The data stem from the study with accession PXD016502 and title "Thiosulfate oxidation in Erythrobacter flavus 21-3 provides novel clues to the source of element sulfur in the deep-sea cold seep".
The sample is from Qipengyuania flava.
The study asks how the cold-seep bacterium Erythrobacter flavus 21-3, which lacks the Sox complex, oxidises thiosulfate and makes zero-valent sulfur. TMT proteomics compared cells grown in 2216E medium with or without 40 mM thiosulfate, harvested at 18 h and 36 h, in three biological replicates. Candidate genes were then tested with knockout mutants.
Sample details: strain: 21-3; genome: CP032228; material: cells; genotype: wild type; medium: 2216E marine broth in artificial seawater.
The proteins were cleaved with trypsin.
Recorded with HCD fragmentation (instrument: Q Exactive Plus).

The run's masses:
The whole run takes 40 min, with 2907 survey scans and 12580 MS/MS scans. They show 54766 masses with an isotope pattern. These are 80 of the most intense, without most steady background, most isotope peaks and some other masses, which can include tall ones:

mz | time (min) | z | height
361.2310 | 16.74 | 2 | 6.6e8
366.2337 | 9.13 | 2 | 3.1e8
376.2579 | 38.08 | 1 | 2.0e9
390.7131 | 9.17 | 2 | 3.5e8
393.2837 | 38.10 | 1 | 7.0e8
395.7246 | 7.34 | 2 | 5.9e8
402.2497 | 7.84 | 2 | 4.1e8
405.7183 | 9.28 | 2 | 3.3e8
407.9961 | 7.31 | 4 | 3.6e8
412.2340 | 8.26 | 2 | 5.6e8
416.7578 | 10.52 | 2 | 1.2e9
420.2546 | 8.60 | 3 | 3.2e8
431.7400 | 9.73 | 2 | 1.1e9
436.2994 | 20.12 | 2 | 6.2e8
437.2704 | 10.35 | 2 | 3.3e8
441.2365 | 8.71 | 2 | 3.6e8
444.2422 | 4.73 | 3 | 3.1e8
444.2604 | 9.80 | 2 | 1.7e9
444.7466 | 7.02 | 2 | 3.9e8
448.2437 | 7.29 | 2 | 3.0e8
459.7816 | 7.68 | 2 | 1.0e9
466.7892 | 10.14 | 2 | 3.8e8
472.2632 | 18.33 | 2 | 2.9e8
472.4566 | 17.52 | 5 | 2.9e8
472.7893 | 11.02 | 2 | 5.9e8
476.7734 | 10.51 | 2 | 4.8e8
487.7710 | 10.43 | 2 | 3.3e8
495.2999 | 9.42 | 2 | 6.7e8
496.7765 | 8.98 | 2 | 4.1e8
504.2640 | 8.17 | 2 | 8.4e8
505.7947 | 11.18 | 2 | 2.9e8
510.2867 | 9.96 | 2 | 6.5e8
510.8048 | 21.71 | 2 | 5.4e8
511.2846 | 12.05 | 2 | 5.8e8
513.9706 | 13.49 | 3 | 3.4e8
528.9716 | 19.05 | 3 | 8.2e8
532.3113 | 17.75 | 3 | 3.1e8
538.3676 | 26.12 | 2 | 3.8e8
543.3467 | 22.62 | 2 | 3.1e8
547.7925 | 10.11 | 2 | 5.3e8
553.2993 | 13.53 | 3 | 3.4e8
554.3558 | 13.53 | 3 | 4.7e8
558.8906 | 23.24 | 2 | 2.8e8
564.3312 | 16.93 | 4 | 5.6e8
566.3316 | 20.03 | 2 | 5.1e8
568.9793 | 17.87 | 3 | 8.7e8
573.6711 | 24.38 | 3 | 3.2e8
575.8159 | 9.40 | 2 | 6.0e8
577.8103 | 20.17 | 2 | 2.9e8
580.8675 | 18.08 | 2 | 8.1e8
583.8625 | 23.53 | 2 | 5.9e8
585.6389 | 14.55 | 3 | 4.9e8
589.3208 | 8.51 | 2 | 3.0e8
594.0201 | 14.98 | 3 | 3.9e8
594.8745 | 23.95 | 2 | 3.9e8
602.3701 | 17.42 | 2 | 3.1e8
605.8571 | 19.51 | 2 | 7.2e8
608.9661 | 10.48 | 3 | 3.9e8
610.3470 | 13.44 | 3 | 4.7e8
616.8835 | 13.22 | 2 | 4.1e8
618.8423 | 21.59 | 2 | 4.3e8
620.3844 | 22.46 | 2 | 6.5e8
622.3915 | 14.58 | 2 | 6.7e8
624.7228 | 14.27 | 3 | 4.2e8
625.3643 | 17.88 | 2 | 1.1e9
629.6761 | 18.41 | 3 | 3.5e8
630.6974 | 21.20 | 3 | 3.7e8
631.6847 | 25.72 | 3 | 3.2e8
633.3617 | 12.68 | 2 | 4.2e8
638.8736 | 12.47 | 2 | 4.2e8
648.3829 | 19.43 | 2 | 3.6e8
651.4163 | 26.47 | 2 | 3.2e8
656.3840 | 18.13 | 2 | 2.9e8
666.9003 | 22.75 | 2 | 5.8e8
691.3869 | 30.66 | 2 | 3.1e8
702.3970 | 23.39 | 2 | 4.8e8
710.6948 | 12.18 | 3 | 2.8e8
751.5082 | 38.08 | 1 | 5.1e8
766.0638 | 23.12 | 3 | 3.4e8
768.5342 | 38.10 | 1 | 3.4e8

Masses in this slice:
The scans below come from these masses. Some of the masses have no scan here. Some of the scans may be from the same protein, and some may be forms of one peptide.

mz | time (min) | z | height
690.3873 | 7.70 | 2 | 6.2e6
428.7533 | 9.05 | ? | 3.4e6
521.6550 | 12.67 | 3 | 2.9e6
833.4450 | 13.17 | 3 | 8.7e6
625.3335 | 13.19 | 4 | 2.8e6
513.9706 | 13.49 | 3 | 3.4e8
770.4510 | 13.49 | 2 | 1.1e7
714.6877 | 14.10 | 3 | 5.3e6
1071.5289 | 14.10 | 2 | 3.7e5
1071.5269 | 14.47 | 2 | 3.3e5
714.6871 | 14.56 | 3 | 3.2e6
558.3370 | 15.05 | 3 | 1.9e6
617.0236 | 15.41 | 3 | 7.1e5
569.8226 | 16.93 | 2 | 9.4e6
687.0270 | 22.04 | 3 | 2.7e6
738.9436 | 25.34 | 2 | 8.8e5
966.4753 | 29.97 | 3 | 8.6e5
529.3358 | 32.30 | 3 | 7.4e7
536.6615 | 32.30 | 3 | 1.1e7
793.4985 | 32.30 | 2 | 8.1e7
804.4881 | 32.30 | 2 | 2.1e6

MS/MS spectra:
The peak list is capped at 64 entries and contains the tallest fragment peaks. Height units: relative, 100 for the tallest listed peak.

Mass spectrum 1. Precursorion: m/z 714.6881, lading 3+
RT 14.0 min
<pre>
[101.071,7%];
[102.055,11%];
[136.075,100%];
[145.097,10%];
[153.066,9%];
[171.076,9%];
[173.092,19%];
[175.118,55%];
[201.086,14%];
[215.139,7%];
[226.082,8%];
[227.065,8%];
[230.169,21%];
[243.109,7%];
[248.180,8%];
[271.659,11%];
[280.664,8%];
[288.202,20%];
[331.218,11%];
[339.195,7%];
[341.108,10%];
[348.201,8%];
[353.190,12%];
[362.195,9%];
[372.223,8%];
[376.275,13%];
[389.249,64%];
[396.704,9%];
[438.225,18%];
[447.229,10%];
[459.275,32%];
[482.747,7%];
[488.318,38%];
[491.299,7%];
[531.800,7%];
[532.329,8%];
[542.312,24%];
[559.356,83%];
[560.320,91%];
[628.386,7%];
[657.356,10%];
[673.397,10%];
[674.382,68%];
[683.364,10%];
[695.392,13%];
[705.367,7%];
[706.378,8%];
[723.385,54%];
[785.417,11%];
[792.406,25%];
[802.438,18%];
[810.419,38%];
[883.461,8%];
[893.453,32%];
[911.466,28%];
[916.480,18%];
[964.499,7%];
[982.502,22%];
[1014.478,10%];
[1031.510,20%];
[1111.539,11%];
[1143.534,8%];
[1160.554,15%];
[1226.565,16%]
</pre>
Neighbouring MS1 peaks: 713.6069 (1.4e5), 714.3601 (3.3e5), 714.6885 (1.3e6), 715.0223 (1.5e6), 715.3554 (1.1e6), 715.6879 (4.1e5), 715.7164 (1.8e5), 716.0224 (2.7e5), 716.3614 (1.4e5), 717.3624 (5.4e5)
Leading candidate: (tmt)-TQTYSTAEDNQN(deam)AVTIR
ID confidence: very high
Protein: Chaperone protein DnaK (dnaK, A0A222EV40, Qipengyuania flava)
Ions assigned: 175.118: y1 +R; 288.202: y2 +I; 389.249: y3 +T; 488.318: y4 +V; 559.356: y5 +A; 674.382: y6 +N(deam); 802.438: y7 +Q; 916.480: y8 +N; 1031.510: y9 +D; 1160.554: y10 +E; 331.218: b1 +(tmt)-T; 459.275: b2 +Q; 560.320: b3 +T; 723.385: b4 +Y; 810.419: b5 +S; 911.466: b6 +T; 982.502: b7 +A; 1111.539: b8 +E; 1226.565: b9 +D; 372.223: y3-NH3; 657.356: y6-NH3; 785.417: y7-NH3; 1014.478: y9-NH3; 1143.534: y10-NH3; 542.312: b3-H2O; 792.406: b5-H2O; 893.453: b6-H2O; 964.499: b7-H2O; 532.329: a3; 695.392: a4; 145.097: int TA-CO; 173.092: int TA; 201.086: int AE; 215.139: int TI; 243.109: int NQ; 101.071: Q immonium; 102.055: E immonium; 136.075: Y immonium; 230.169: cleaved tag

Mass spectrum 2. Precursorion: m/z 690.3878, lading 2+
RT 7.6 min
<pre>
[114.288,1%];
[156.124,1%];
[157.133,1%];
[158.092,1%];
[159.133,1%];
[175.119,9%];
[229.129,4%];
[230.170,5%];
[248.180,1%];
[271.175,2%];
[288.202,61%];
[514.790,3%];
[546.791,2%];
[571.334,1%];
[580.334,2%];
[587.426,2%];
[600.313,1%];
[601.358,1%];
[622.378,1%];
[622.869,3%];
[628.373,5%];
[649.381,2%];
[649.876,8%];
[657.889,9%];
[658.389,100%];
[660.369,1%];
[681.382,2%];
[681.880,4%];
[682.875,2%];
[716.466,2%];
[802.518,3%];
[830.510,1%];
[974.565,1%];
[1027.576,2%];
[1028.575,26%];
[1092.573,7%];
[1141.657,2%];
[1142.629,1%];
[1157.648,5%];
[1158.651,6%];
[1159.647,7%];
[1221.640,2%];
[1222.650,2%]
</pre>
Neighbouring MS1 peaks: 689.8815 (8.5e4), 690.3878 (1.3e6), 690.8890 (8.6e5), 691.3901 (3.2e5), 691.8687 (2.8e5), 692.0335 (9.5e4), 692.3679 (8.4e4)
Leading candidate: (tmt)-K(tmt)ENM(ox)DLR
ID confidence: very high
Protein: Chaperone protein DnaK (dnaK, A0A222EV40, Qipengyuania flava)
Ions assigned: 175.119: y1 +R; 288.202: y2 +L; 587.426: b1 +(tmt)-K(tmt); 716.466: b2 +E; 830.510: b3 +N; 1092.573: b5 +M(ox)D; 546.791: b5^2; 158.092: y1-NH3; 271.175: y2-NH3; 1028.575: b5-CH4SO; 1141.657: b6-CH4SO; 802.518: a3; 658.389: p-CH4SO^2; 681.382: p-H2O^2; 681.880: p-NH3^2; 230.170: cleaved tag

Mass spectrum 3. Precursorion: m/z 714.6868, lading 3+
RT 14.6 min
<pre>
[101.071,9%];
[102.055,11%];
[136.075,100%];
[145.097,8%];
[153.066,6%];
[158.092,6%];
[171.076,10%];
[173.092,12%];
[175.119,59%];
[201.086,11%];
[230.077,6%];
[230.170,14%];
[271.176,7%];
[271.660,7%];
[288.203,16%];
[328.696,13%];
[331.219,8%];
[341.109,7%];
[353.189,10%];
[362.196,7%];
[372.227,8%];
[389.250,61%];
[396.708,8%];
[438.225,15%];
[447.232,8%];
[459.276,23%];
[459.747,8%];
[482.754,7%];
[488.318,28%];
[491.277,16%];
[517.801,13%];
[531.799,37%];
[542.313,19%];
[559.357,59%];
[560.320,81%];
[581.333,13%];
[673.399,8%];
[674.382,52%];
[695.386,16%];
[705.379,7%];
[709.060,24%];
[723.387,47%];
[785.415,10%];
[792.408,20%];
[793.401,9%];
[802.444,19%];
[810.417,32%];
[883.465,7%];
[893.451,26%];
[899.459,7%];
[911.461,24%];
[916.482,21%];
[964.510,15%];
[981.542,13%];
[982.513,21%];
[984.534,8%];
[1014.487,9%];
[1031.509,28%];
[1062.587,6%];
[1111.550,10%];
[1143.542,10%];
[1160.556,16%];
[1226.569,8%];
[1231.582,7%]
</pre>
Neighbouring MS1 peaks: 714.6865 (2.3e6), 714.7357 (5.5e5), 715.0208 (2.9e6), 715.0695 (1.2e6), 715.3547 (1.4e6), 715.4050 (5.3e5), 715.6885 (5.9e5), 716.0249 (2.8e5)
The same precursor as scan 1. The peaks in common include scan 1's y3, y4, y5, y6, y7, y8, y9 and y10.
Leading candidate: (tmt)-TQTYSTAEDNQN(deam)AVTIR
ID confidence: very high
Protein: Chaperone protein DnaK (dnaK, A0A222EV40, Qipengyuania flava)
Ions assigned: 175.119: y1 +R; 288.203: y2 +I; 389.250: y3 +T; 488.318: y4 +V; 559.357: y5 +A; 674.382: y6 +N(deam); 802.444: y7 +Q; 916.482: y8 +N; 1031.509: y9 +D; 1160.556: y10 +E; 1231.582: y11 +A; 331.219: b1 +(tmt)-T; 459.276: b2 +Q; 560.320: b3 +T; 723.387: b4 +Y; 810.417: b5 +S; 911.461: b6 +T; 982.513: b7 +A; 1111.550: b8 +E; 1226.569: b9 +D; 158.092: y1-NH3; 271.176: y2-NH3; 372.227: y3-NH3; 785.415: y7-NH3; 899.459: y8-NH3; 1014.487: y9-NH3; 1143.542: y10-NH3; 542.313: b3-H2O; 705.379: b4-H2O; 792.408: b5-H2O; 793.401: b5-NH3; 893.451: b6-H2O; 883.465: a6; 145.097: int TA-CO; 173.092: int TA; 201.086: int AE; 230.077: int DN; 101.071: Q immonium; 102.055: E immonium; 136.075: Y immonium; 230.170: cleaved tag

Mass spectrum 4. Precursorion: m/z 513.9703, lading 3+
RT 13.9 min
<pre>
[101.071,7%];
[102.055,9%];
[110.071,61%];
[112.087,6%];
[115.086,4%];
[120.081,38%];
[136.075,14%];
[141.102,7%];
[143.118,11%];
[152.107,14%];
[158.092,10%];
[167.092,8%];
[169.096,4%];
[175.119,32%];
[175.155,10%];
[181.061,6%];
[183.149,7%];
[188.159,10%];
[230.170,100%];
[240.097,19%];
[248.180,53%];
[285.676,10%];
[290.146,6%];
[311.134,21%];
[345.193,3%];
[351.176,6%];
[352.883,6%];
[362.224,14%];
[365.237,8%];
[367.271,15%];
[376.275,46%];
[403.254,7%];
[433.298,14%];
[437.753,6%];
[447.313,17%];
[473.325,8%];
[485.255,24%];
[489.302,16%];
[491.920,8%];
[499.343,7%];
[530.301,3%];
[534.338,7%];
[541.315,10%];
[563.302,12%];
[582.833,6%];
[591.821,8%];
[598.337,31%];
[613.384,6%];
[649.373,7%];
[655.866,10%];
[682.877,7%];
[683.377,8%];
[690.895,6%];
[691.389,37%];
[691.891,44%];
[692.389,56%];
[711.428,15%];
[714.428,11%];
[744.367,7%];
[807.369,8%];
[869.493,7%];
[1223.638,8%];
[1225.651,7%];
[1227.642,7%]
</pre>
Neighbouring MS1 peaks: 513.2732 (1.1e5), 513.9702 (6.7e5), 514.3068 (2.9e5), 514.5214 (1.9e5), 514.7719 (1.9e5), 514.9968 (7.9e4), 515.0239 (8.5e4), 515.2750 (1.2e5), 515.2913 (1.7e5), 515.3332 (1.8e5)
Leading candidate: (tmt)-FADEDK(tmt)K(tmt)
ID confidence: high
Protein: Chaperone protein DnaK (dnaK, A0A222EV40, Qipengyuania flava)
Ions assigned: 376.275: y1 +K(tmt); 367.271: y2^2 +K(tmt); 489.302: y4^2 +ED; 563.302: b3 +(tmt)-FAD; 807.369: b5 +ED; 102.055: E immonium; 120.081: F immonium; 230.170: cleaved tag

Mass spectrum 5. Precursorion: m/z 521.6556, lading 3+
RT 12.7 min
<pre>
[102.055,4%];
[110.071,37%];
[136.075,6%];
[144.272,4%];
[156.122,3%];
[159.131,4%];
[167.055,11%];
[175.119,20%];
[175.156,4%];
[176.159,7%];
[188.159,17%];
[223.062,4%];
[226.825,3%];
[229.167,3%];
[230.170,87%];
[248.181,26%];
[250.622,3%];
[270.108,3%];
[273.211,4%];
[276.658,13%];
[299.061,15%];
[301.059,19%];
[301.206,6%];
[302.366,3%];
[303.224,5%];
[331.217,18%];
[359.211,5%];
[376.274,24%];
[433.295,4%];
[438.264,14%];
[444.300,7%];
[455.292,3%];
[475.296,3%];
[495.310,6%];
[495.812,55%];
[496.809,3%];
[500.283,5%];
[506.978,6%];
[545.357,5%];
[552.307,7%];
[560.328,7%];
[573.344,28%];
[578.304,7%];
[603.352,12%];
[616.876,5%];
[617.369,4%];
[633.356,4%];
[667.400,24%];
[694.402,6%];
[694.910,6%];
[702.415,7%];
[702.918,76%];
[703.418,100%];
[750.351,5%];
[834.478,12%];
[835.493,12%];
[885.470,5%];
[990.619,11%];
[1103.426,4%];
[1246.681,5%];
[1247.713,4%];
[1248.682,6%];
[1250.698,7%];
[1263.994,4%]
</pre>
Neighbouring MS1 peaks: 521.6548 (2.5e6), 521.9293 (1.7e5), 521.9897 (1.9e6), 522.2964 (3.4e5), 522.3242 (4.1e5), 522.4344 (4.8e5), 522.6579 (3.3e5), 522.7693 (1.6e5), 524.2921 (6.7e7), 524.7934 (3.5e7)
Leading candidate: (tmt)-TLEPC(cam)K(tmt)K(tmt)
ID confidence: high
Protein: Chaperone protein DnaK (dnaK, A0A222EV40, Qipengyuania flava)
Ions assigned: 376.274: y1 +K(tmt); 990.619: y4 +PC(cam)K(tmt); 495.812: y4^2; 560.328: y5^2 +E; 616.876: y6^2 +L; 331.217: b1 +(tmt)-T; 444.300: b2 +L; 573.344: b3 +E; 303.224: a1; 545.357: a3; 102.055: E immonium; 230.170: cleaved tag

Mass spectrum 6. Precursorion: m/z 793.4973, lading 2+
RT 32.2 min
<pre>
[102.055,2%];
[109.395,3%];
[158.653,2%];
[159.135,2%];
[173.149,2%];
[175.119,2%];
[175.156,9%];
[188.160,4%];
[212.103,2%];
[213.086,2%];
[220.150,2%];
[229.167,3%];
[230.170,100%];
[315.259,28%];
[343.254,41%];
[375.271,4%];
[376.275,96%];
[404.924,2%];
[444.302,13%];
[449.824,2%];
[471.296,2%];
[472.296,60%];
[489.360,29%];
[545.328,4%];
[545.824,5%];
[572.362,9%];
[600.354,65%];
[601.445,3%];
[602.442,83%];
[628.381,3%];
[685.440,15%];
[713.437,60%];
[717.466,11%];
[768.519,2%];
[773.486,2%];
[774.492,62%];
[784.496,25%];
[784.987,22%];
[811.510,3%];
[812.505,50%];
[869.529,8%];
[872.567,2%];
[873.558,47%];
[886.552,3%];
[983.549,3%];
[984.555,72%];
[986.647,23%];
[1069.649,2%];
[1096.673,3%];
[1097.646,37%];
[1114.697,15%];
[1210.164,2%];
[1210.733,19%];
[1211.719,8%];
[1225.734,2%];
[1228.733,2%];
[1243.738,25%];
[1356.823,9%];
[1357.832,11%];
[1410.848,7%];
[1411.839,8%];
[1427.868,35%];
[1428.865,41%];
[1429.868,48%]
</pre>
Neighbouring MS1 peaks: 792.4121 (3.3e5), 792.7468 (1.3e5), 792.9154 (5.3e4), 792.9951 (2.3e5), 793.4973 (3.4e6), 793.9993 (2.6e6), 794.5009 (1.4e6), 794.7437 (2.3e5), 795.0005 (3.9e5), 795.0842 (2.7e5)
Leading candidate: (tmt)-LEQLVGDLIK(tmt)
ID confidence: very high
Protein: Chaperone protein DnaK (dnaK, A0A222EV40, Qipengyuania flava)
Ions assigned: 376.275: y1 +K(tmt); 489.360: y2 +I; 602.442: y3 +L; 717.466: y4 +D; 774.492: y5 +G; 873.558: y6 +V; 986.647: y7 +L; 1114.697: y8 +Q; 1243.738: y9 +E; 343.254: b1 +(tmt)-L; 472.296: b2 +E; 600.354: b3 +Q; 713.437: b4 +L; 812.505: b5 +V; 869.529: b6 +G; 984.555: b7 +D; 1097.646: b8 +L; 1225.734: y9-H2O; 315.259: a1; 444.302: a2; 572.362: a3; 685.440: a4; 1069.649: a8; 784.496: p-H2O^2; 784.987: p-NH3^2; 102.055: E immonium; 230.170: cleaved tag

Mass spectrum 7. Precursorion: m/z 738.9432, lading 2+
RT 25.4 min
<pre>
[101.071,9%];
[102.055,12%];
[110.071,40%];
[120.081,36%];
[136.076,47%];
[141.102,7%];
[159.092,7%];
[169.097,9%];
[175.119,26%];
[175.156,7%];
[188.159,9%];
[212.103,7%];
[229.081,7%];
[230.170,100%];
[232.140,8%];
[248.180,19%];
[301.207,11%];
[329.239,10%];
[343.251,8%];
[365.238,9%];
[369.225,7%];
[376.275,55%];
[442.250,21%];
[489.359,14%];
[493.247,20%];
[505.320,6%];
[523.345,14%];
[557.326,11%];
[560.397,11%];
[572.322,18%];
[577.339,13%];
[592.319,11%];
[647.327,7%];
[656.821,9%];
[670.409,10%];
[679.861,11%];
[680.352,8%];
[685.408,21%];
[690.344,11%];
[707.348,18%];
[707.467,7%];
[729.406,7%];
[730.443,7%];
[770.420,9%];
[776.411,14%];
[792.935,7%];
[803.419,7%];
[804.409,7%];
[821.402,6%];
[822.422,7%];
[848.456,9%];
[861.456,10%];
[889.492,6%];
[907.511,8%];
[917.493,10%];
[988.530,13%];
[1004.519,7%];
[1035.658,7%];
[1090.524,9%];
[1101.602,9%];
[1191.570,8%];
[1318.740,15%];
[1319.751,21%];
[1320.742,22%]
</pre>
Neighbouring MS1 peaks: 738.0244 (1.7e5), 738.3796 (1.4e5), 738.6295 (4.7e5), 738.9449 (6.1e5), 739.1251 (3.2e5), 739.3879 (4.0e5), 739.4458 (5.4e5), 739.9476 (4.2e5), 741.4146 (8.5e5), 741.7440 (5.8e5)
Leading candidate: (tmt)-PDNTLFAIK(tmt)
ID confidence: very high
Protein: Chaperone protein DnaK (dnaK, A0A222EV40, Qipengyuania flava)
Ions assigned: 376.275: y1 +K(tmt); 489.359: y2 +I; 560.397: y3 +A; 707.467: y4 +F; 442.250: b2 +(tmt)-PD; 770.420: b5 +NTL; 917.493: b6 +F; 988.530: b7 +A; 889.492: a6; 120.081: F immonium; 230.170: cleaved tag

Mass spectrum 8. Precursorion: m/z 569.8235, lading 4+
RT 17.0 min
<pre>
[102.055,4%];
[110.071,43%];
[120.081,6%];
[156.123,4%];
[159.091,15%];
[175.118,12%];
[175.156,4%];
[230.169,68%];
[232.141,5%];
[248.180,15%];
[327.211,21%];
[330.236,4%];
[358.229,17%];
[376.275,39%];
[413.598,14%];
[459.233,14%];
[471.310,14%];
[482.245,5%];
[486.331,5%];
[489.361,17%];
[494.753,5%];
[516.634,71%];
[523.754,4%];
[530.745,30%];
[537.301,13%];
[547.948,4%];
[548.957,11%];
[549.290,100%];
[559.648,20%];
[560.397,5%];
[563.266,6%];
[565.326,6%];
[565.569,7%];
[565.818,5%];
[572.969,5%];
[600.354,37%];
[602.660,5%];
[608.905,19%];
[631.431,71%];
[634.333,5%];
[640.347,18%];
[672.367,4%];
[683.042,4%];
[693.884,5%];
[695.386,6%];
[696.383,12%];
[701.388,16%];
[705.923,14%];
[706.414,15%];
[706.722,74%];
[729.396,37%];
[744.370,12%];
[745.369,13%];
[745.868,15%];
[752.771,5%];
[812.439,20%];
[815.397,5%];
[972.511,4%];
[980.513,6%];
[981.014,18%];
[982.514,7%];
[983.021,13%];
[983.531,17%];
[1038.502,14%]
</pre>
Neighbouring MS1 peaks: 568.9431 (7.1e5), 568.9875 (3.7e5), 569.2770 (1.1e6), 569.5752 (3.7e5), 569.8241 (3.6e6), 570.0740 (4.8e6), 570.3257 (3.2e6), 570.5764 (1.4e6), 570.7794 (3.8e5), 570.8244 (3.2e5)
Leading candidate: (tmt)-QLEEHGDK(tmt)IDAALK(tmt) and a sodium ion in place of a proton (+21.982 Da), position not fixed by the fragments
ID confidence: high
Protein: Chaperone protein DnaK (dnaK, A0A222EV40, Qipengyuania flava)
Ions assigned: 376.275: y1 +K(tmt); 489.361: y2 +L; 560.397: y3 +A; 631.431: y4 +A; 608.905: y7^2 +K(tmt)ID; 705.923: y9^2 +GD(na); 516.634: y10^3 +H; 559.648: y11^3 +E; 602.660: y12^3 +E; 358.229: b1 +(tmt)-Q; 471.310: b2 +L; 600.354: b3 +E; 729.396: b4 +E; 530.745: b7^2 +HGD(na); 549.290: b10^3 +K(tmt)ID; 572.969: b11^3 +A; 634.333: b13^3 +AL; 330.236: a1; 565.326: p-H2O^4; 565.569: p-NH3^4; 102.055: E immonium; 110.071: H immonium; 230.169: cleaved tag; 565.818: p-NH3^4 13C

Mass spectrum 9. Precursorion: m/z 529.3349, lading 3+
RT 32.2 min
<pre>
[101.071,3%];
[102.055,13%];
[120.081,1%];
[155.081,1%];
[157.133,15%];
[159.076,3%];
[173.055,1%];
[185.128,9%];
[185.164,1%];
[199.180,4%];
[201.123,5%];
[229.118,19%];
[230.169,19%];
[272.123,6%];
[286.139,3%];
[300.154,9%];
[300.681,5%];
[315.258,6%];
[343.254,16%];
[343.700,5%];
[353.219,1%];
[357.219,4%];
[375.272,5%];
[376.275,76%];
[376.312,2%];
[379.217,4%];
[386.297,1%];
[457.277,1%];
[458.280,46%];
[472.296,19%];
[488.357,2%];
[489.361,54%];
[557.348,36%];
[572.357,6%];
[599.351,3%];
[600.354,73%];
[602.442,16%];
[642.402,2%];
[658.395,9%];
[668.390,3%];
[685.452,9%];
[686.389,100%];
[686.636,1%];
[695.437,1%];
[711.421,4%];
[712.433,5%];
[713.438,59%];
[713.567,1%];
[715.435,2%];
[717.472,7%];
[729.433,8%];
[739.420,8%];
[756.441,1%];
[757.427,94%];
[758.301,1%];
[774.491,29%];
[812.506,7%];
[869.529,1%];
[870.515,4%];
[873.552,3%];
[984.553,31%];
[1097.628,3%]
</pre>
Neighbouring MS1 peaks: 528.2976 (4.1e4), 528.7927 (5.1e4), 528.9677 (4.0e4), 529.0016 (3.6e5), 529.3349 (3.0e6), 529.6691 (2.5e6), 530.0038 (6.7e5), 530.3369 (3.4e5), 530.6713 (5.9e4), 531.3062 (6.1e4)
Same neutral mass as scan 6, in a different charge state and at about the same time. The peaks in common include scan 6's b7, b8, y1, y2, y3, y4, y5 and y6.
Leading candidate: (tmt)-LEQLVGDLIK(tmt)
ID confidence: very high
Protein: Chaperone protein DnaK (dnaK, A0A222EV40, Qipengyuania flava)
Ions assigned: 376.275: y1 +K(tmt); 489.361: y2 +I; 602.442: y3 +L; 717.472: y4 +D; 774.491: y5 +G; 873.552: y6 +V; 343.254: b1 +(tmt)-L; 472.296: b2 +E; 600.354: b3 +Q; 713.438: b4 +L; 812.506: b5 +V; 869.529: b6 +G; 984.553: b7 +D; 1097.628: b8 +L; 315.258: a1; 572.357: a3; 173.055: int GD; 201.123: int DL-CO; 229.118: int DL; 272.123: int VGD; 286.139: int GDL; 101.071: Q immonium; 102.055: E immonium; 230.169: cleaved tag

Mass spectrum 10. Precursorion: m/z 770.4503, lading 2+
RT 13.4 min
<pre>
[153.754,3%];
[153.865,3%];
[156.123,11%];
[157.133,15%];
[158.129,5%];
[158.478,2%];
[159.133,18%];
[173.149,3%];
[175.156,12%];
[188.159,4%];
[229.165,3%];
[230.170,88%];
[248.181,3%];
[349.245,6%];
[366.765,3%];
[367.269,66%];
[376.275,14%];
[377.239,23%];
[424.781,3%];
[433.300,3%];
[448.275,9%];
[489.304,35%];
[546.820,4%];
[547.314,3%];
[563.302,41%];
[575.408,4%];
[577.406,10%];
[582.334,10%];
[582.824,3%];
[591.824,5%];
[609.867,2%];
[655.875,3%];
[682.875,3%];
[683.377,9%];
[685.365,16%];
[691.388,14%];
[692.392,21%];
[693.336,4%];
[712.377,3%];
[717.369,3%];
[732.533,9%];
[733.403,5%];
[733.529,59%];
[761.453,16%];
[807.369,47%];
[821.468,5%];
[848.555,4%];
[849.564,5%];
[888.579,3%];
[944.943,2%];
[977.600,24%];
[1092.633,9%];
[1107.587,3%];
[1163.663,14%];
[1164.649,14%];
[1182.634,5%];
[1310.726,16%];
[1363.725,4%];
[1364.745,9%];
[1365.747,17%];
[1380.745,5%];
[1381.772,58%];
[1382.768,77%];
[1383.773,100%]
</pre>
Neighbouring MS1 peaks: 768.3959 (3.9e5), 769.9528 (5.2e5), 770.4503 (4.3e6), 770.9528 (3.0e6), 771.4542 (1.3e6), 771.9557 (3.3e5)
Same neutral mass as scan 4, at another charge and at about the same time. Recurring here: scan 4's b3, b5, y1 and y4^2.
Leading candidate: (tmt)-FADEDK(tmt)K(tmt)
ID confidence: very high
Protein: Chaperone protein DnaK (dnaK, A0A222EV40, Qipengyuania flava)
Ions assigned: 376.275: y1 +K(tmt); 733.529: y2 +K(tmt); 848.555: y3 +D; 977.600: y4 +E; 489.304: y4^2; 1092.633: y5 +D; 546.820: y5^2; 1163.663: y6 +A; 582.334: y6^2; 377.239: b1 +(tmt)-F; 448.275: b2 +A; 563.302: b3 +D; 807.369: b5 +ED; 1164.649: b6 +K(tmt); 582.824: b6^2; 349.245: a1; 761.453: p-H2O^2; 230.170: cleaved tag

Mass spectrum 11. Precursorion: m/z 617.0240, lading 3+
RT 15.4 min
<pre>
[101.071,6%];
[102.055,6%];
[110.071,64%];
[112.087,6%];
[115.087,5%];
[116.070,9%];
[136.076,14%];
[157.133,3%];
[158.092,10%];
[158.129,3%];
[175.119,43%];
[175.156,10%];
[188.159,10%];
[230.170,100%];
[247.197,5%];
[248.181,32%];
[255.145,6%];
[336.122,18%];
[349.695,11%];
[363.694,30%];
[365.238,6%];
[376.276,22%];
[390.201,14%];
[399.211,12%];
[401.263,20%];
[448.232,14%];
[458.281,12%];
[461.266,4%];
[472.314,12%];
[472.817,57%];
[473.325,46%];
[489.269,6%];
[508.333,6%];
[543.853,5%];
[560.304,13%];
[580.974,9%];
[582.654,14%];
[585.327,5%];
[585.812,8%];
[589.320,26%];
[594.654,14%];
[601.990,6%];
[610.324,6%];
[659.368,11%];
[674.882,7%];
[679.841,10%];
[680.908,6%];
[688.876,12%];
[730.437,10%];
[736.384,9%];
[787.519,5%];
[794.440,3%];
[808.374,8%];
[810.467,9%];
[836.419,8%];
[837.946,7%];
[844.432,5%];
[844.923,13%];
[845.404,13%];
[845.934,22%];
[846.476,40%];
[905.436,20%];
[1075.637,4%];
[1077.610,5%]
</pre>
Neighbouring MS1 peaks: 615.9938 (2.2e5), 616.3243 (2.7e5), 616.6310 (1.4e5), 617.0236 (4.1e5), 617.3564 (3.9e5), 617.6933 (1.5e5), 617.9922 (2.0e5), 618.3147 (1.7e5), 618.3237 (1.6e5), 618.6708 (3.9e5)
Leading candidate: (tmt)-C(cam)VAVMDGGK(tmt)PK(tmt)
ID confidence: very high
Protein: Chaperone protein DnaK (dnaK, A0A222EV40, Qipengyuania flava)
Ions assigned: 376.276: y1 +K(tmt); 473.325: y2 +P; 472.817: y5^2 +GGK(tmt); 680.908: y9^2; 730.437: y10^2 +V; 390.201: b1 +(tmt)-C(cam); 489.269: b2 +V; 560.304: b3 +A; 659.368: b4 +V; 905.436: b6 +MD; 688.876: b9^2 +GGK(tmt); 461.266: a2; 230.170: cleaved tag

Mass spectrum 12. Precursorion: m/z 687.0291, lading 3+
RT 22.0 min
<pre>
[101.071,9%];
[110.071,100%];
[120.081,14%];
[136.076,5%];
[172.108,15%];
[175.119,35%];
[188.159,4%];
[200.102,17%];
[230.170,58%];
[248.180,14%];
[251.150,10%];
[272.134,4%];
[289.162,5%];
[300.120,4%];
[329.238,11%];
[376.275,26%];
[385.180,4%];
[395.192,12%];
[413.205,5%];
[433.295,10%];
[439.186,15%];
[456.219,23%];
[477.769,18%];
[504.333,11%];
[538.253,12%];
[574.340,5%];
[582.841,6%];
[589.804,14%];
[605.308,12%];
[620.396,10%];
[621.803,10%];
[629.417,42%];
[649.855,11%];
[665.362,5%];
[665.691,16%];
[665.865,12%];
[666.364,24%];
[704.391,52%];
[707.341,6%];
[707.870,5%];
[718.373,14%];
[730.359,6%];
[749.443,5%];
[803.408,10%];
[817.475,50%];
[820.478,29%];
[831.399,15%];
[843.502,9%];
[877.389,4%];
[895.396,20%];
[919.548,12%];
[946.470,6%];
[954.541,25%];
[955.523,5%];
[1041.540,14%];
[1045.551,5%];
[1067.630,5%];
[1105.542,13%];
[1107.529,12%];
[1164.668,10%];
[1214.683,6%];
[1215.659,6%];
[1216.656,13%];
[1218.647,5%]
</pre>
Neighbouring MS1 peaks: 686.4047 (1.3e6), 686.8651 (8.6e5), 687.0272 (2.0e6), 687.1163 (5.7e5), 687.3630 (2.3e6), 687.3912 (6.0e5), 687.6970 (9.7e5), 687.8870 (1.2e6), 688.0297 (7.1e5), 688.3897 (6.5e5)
Leading candidate: (tmt)-M(ox)EGGSSTPLHLVETISR
ID confidence: high
Protein: Chaperone protein DnaK (dnaK, A0A222EV40, Qipengyuania flava)
Ions assigned: 175.119: y1 +R; 704.391: y6; 817.475: y7 +L; 954.541: y8 +H; 477.769: y8^2; 1067.630: y9 +L; 1164.668: y10 +P; 582.841: y10^2; 895.396: b7; 1105.542: b9 +PL; 621.803: b10^2 +H; 730.359: b6-CH4SO; 831.399: b7-CH4SO; 877.389: b7-H2O; 1041.540: b9-CH4SO; 665.691: p-CH4SO^3; 110.071: H immonium; 230.170: cleaved tag

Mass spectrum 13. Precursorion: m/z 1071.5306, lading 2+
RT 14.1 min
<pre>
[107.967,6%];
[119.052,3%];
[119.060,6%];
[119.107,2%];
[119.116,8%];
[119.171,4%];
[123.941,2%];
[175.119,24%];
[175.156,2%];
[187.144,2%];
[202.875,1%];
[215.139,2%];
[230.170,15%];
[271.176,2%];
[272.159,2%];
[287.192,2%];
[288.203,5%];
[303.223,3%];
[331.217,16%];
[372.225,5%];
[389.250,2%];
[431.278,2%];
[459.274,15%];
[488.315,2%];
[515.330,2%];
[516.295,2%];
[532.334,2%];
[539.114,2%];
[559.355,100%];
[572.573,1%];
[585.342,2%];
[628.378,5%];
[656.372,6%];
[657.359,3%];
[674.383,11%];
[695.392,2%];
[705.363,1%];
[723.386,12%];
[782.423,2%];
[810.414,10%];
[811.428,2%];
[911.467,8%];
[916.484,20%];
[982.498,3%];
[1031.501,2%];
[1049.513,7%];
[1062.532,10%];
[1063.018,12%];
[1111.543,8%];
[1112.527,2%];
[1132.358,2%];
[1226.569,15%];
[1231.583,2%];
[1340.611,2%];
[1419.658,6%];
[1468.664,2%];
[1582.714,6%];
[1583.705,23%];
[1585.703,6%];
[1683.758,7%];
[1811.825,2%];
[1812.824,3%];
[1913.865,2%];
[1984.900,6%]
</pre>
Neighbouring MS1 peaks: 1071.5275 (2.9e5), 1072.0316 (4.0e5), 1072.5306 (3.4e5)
Same neutral mass as scan 1, in a different charge state and at about the same time. The peaks in common include scan 1's y1, y2, y3, y4, y5, y6, y8 and y9.
Leading candidate: (tmt)-TQTYSTAEDNQN(deam)AVTIR
ID confidence: very high
Protein: Chaperone protein DnaK (dnaK, A0A222EV40, Qipengyuania flava)
Ions assigned: 175.119: y1 +R; 288.203: y2 +I; 389.250: y3 +T; 488.315: y4 +V; 559.355: y5 +A; 674.383: y6 +N(deam); 916.484: y8 +NQ; 1031.501: y9 +D; 1231.583: y11 +AE; 1419.658: y13 +ST; 1582.714: y14 +Y; 1683.758: y15 +T; 1811.825: y16 +Q; 331.217: b1 +(tmt)-T; 459.274: b2 +Q; 723.386: b4 +TY; 810.414: b5 +S; 911.467: b6 +T; 982.498: b7 +A; 1111.543: b8 +E; 1226.569: b9 +D; 1340.611: b10 +N; 1468.664: b11 +Q; 1583.705: b12 +N(deam); 271.176: y2-NH3; 372.225: y3-NH3; 656.372: y6-H2O; 657.359: y6-NH3; 303.223: a1; 431.278: a2; 532.334: a3; 695.392: a4; 782.423: a5; 1062.532: p-H2O^2; 1063.018: p-NH3^2; 187.144: int TI-CO; 215.139: int TI; 272.159: int AVT; 230.170: cleaved tag; 1812.824: y16 13C

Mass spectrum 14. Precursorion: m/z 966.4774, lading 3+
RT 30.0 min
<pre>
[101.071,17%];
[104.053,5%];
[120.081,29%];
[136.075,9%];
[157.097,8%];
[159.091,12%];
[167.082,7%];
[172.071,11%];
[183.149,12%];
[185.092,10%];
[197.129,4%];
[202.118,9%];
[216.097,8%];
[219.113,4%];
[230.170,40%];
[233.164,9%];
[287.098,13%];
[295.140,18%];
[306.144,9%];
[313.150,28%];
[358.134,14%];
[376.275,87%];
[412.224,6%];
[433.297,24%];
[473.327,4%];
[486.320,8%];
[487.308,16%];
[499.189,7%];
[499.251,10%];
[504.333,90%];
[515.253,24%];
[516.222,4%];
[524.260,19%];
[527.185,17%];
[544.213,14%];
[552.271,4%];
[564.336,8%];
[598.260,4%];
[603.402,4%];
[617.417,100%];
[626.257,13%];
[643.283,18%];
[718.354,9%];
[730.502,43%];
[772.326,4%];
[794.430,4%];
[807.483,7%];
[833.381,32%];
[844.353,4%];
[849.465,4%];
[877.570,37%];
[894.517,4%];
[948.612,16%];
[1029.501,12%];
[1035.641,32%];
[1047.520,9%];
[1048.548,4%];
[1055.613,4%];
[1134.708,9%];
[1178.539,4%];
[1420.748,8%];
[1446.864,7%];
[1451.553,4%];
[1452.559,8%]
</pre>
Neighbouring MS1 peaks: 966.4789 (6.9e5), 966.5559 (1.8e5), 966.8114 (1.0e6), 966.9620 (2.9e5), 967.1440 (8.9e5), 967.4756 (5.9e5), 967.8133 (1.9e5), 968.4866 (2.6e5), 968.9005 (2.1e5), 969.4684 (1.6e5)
Leading candidate: NGDAWVEAGGEDYSPSQVSAFILQK(tmt)
ID confidence: very high
Protein: Chaperone protein DnaK (dnaK, A0A222EV40, Qipengyuania flava)
Ions assigned: 376.275: y1 +K(tmt); 504.333: y2 +Q; 617.417: y3 +L; 730.502: y4 +I; 877.570: y5 +F; 948.612: y6 +A; 1035.641: y7 +S; 1134.708: y8 +V; 172.071: b2 +NG; 287.098: b3 +D; 358.134: b4 +A; 544.213: b5 +W; 643.283: b6 +V; 772.326: b7 +E; 486.320: y2-H2O; 487.308: y2-NH3; 527.185: b5-NH3; 626.257: b6-NH3; 516.222: a5; 157.097: int SP-CO; 167.082: int SP-H2O; 185.092: int SP; 216.097: int SQ; 219.113: int AF; 295.140: int PSQ-H2O; 306.144: int SAF; 313.150: int PSQ; 499.251: int PSQVS; 101.071: Q immonium; 120.081: F immonium; 136.075: Y immonium; 159.091: W immonium; 230.170: cleaved tag

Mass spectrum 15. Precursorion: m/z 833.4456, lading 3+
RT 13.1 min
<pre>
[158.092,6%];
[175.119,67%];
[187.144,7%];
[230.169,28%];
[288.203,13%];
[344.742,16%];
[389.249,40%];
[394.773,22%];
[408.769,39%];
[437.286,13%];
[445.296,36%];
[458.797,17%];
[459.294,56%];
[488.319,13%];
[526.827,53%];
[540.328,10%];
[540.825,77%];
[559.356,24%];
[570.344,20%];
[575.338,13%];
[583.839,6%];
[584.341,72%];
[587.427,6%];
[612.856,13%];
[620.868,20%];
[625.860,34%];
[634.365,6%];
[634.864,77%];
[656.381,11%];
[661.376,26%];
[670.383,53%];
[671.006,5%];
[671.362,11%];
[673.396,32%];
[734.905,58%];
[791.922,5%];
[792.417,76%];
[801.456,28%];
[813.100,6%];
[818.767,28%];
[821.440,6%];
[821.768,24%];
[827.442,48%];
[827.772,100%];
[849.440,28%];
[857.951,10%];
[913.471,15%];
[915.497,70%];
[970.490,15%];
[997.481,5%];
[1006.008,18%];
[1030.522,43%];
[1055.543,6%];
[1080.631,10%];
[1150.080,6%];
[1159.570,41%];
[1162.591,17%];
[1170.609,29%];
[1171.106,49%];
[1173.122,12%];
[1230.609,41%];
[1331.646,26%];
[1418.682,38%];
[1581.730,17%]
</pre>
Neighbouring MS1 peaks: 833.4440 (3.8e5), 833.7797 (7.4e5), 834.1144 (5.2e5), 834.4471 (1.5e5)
Compared with scan 13, the neutral mass is about 356.27 Da heavier. Recurring here: that scan's y1, y2, y3, y4 and y5.
Leading candidate: (tmt)-K(tmt)TQTYSTAEDNQNAVTIR
ID confidence: very high
Protein: Chaperone protein DnaK (dnaK, A0A222EV40, Qipengyuania flava)
Ions assigned: 175.119: y1 +R; 288.203: y2 +I; 389.249: y3 +T; 488.319: y4 +V; 559.356: y5 +A; 673.396: y6 +N; 801.456: y7 +Q; 915.497: y8 +N; 1030.522: y9 +D; 1159.570: y10 +E; 1230.609: y11 +A; 1331.646: y12 +T; 1418.682: y13 +S; 587.427: b1 +(tmt)-K(tmt); 344.742: b2^2 +T; 408.769: b3^2 +Q; 459.294: b4^2 +T; 540.825: b5^2 +Y; 584.341: b6^2 +S; 634.864: b7^2 +T; 670.383: b8^2 +A; 734.905: b9^2 +E; 792.417: b10^2 +D; 849.440: b11^2 +N; 913.471: b12^2 +Q; 970.490: b13^2 +N; 1006.008: b14^2 +A; 1055.543: b15^2 +V; 158.092: y1-NH3; 575.338: b6-H2O^2; 625.860: b7-H2O^2; 661.376: b8-H2O^2; 827.442: p-H2O^3; 827.772: p-NH3^3; 230.169: cleaved tag

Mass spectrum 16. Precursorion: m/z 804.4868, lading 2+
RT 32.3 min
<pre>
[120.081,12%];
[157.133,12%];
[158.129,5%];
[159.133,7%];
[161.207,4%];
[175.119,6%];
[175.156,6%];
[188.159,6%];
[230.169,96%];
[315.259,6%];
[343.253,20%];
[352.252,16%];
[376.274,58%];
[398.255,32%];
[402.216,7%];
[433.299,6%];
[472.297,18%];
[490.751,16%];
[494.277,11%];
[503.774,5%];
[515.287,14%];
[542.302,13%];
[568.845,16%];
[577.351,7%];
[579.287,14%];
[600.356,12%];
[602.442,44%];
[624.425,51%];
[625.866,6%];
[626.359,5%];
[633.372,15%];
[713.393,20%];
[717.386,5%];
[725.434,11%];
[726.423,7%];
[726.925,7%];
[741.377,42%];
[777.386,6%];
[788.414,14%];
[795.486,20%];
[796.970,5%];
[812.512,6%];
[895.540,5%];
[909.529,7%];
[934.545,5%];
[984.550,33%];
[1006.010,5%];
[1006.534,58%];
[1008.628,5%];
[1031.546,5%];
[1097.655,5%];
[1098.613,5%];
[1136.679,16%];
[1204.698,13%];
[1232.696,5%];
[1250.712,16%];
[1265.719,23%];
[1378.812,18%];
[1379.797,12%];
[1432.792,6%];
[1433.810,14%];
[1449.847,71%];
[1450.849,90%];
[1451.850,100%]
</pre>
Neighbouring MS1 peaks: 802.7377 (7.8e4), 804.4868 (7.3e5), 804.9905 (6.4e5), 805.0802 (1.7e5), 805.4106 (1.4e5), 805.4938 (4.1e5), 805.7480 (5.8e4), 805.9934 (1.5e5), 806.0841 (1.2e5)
Against scan 9, this peptide measures about 21.98 Da heavier. The peaks in common include that scan's b1, b2, b3, b5, y1 and y3. Moved by the same mass: that scan's b7 to 1006.534, y6 to 895.540.
Leading candidate: (tmt)-LEQLVGDLIK(tmt) with a sodium ion in place of a proton (+21.982 Da); the site is not settled
ID confidence: high
Protein: Chaperone protein DnaK (dnaK, A0A222EV40, Qipengyuania flava)
Ions assigned: 376.274: y1 +K(tmt); 602.442: y3 +LI; 895.540: y6 +VGD(na); 1008.628: y7 +L; 1136.679: y8 +Q; 568.845: y8^2; 1265.719: y9 +E; 633.372: y9^2; 343.253: b1 +(tmt)-L; 472.297: b2 +E; 600.356: b3 +Q; 812.512: b5 +LV; 1006.534: b7 +GD(na); 1232.696: b9 +LI; 315.259: a1; 795.486: p-H2O^2; 230.169: cleaved tag

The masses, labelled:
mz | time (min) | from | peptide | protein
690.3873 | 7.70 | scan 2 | (tmt)-K(tmt)ENM(ox)DLR | dnaK
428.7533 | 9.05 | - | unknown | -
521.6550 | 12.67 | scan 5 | (tmt)-TLEPC(cam)K(tmt)K(tmt) | dnaK
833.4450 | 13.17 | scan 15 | (tmt)-K(tmt)TQTYSTAEDNQNAVTIR | dnaK
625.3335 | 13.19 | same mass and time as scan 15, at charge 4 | (tmt)-K(tmt)TQTYSTAEDNQNAVTIR | dnaK
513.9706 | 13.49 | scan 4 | (tmt)-FADEDK(tmt)K(tmt) | dnaK
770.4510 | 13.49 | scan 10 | (tmt)-FADEDK(tmt)K(tmt) | dnaK
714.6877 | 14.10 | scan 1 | (tmt)-TQTYSTAEDNQN(deam)AVTIR | dnaK
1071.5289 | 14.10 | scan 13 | (tmt)-TQTYSTAEDNQN(deam)AVTIR | dnaK
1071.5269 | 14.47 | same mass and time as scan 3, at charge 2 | (tmt)-TQTYSTAEDNQN(deam)AVTIR | dnaK
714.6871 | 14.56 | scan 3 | (tmt)-TQTYSTAEDNQN(deam)AVTIR | dnaK
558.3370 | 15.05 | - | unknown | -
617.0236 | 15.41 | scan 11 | (tmt)-C(cam)VAVMDGGK(tmt)PK(tmt) | dnaK
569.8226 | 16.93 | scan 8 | (tmt)-QLEEHGDK(tmt)IDAALK(tmt) with a sodium ion in place of a proton (+21.982 Da) (unlocalised) | dnaK
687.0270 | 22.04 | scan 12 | (tmt)-M(ox)EGGSSTPLHLVETISR | dnaK
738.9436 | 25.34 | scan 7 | (tmt)-PDNTLFAIK(tmt) | dnaK
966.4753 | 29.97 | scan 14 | NGDAWVEAGGEDYSPSQVSAFILQK(tmt) | dnaK
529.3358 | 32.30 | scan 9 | (tmt)-LEQLVGDLIK(tmt) | dnaK
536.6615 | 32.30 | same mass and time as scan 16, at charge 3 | (tmt)-LEQLVGDLIK(tmt) with a sodium ion in place of a proton (+21.982 Da) (unlocalised) | dnaK
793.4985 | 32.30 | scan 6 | (tmt)-LEQLVGDLIK(tmt) | dnaK
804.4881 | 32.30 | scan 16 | (tmt)-LEQLVGDLIK(tmt) with a sodium ion in place of a proton (+21.982 Da) (unlocalised) | dnaK

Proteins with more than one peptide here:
- Scans 1, 2, 3, 4, 5, 6, 7, 8, 9, 10, 11, 12, 13, 14, 15 and 16: 11 peptides of Chaperone protein DnaK (dnaK, A0A222EV40, Qipengyuania flava). These scans cover residues 15-25, 62-70, 98-122, 242-248, 285-301, 304-313, 315-321, 421-438, 521-527 and 548-561 of its 642 residues.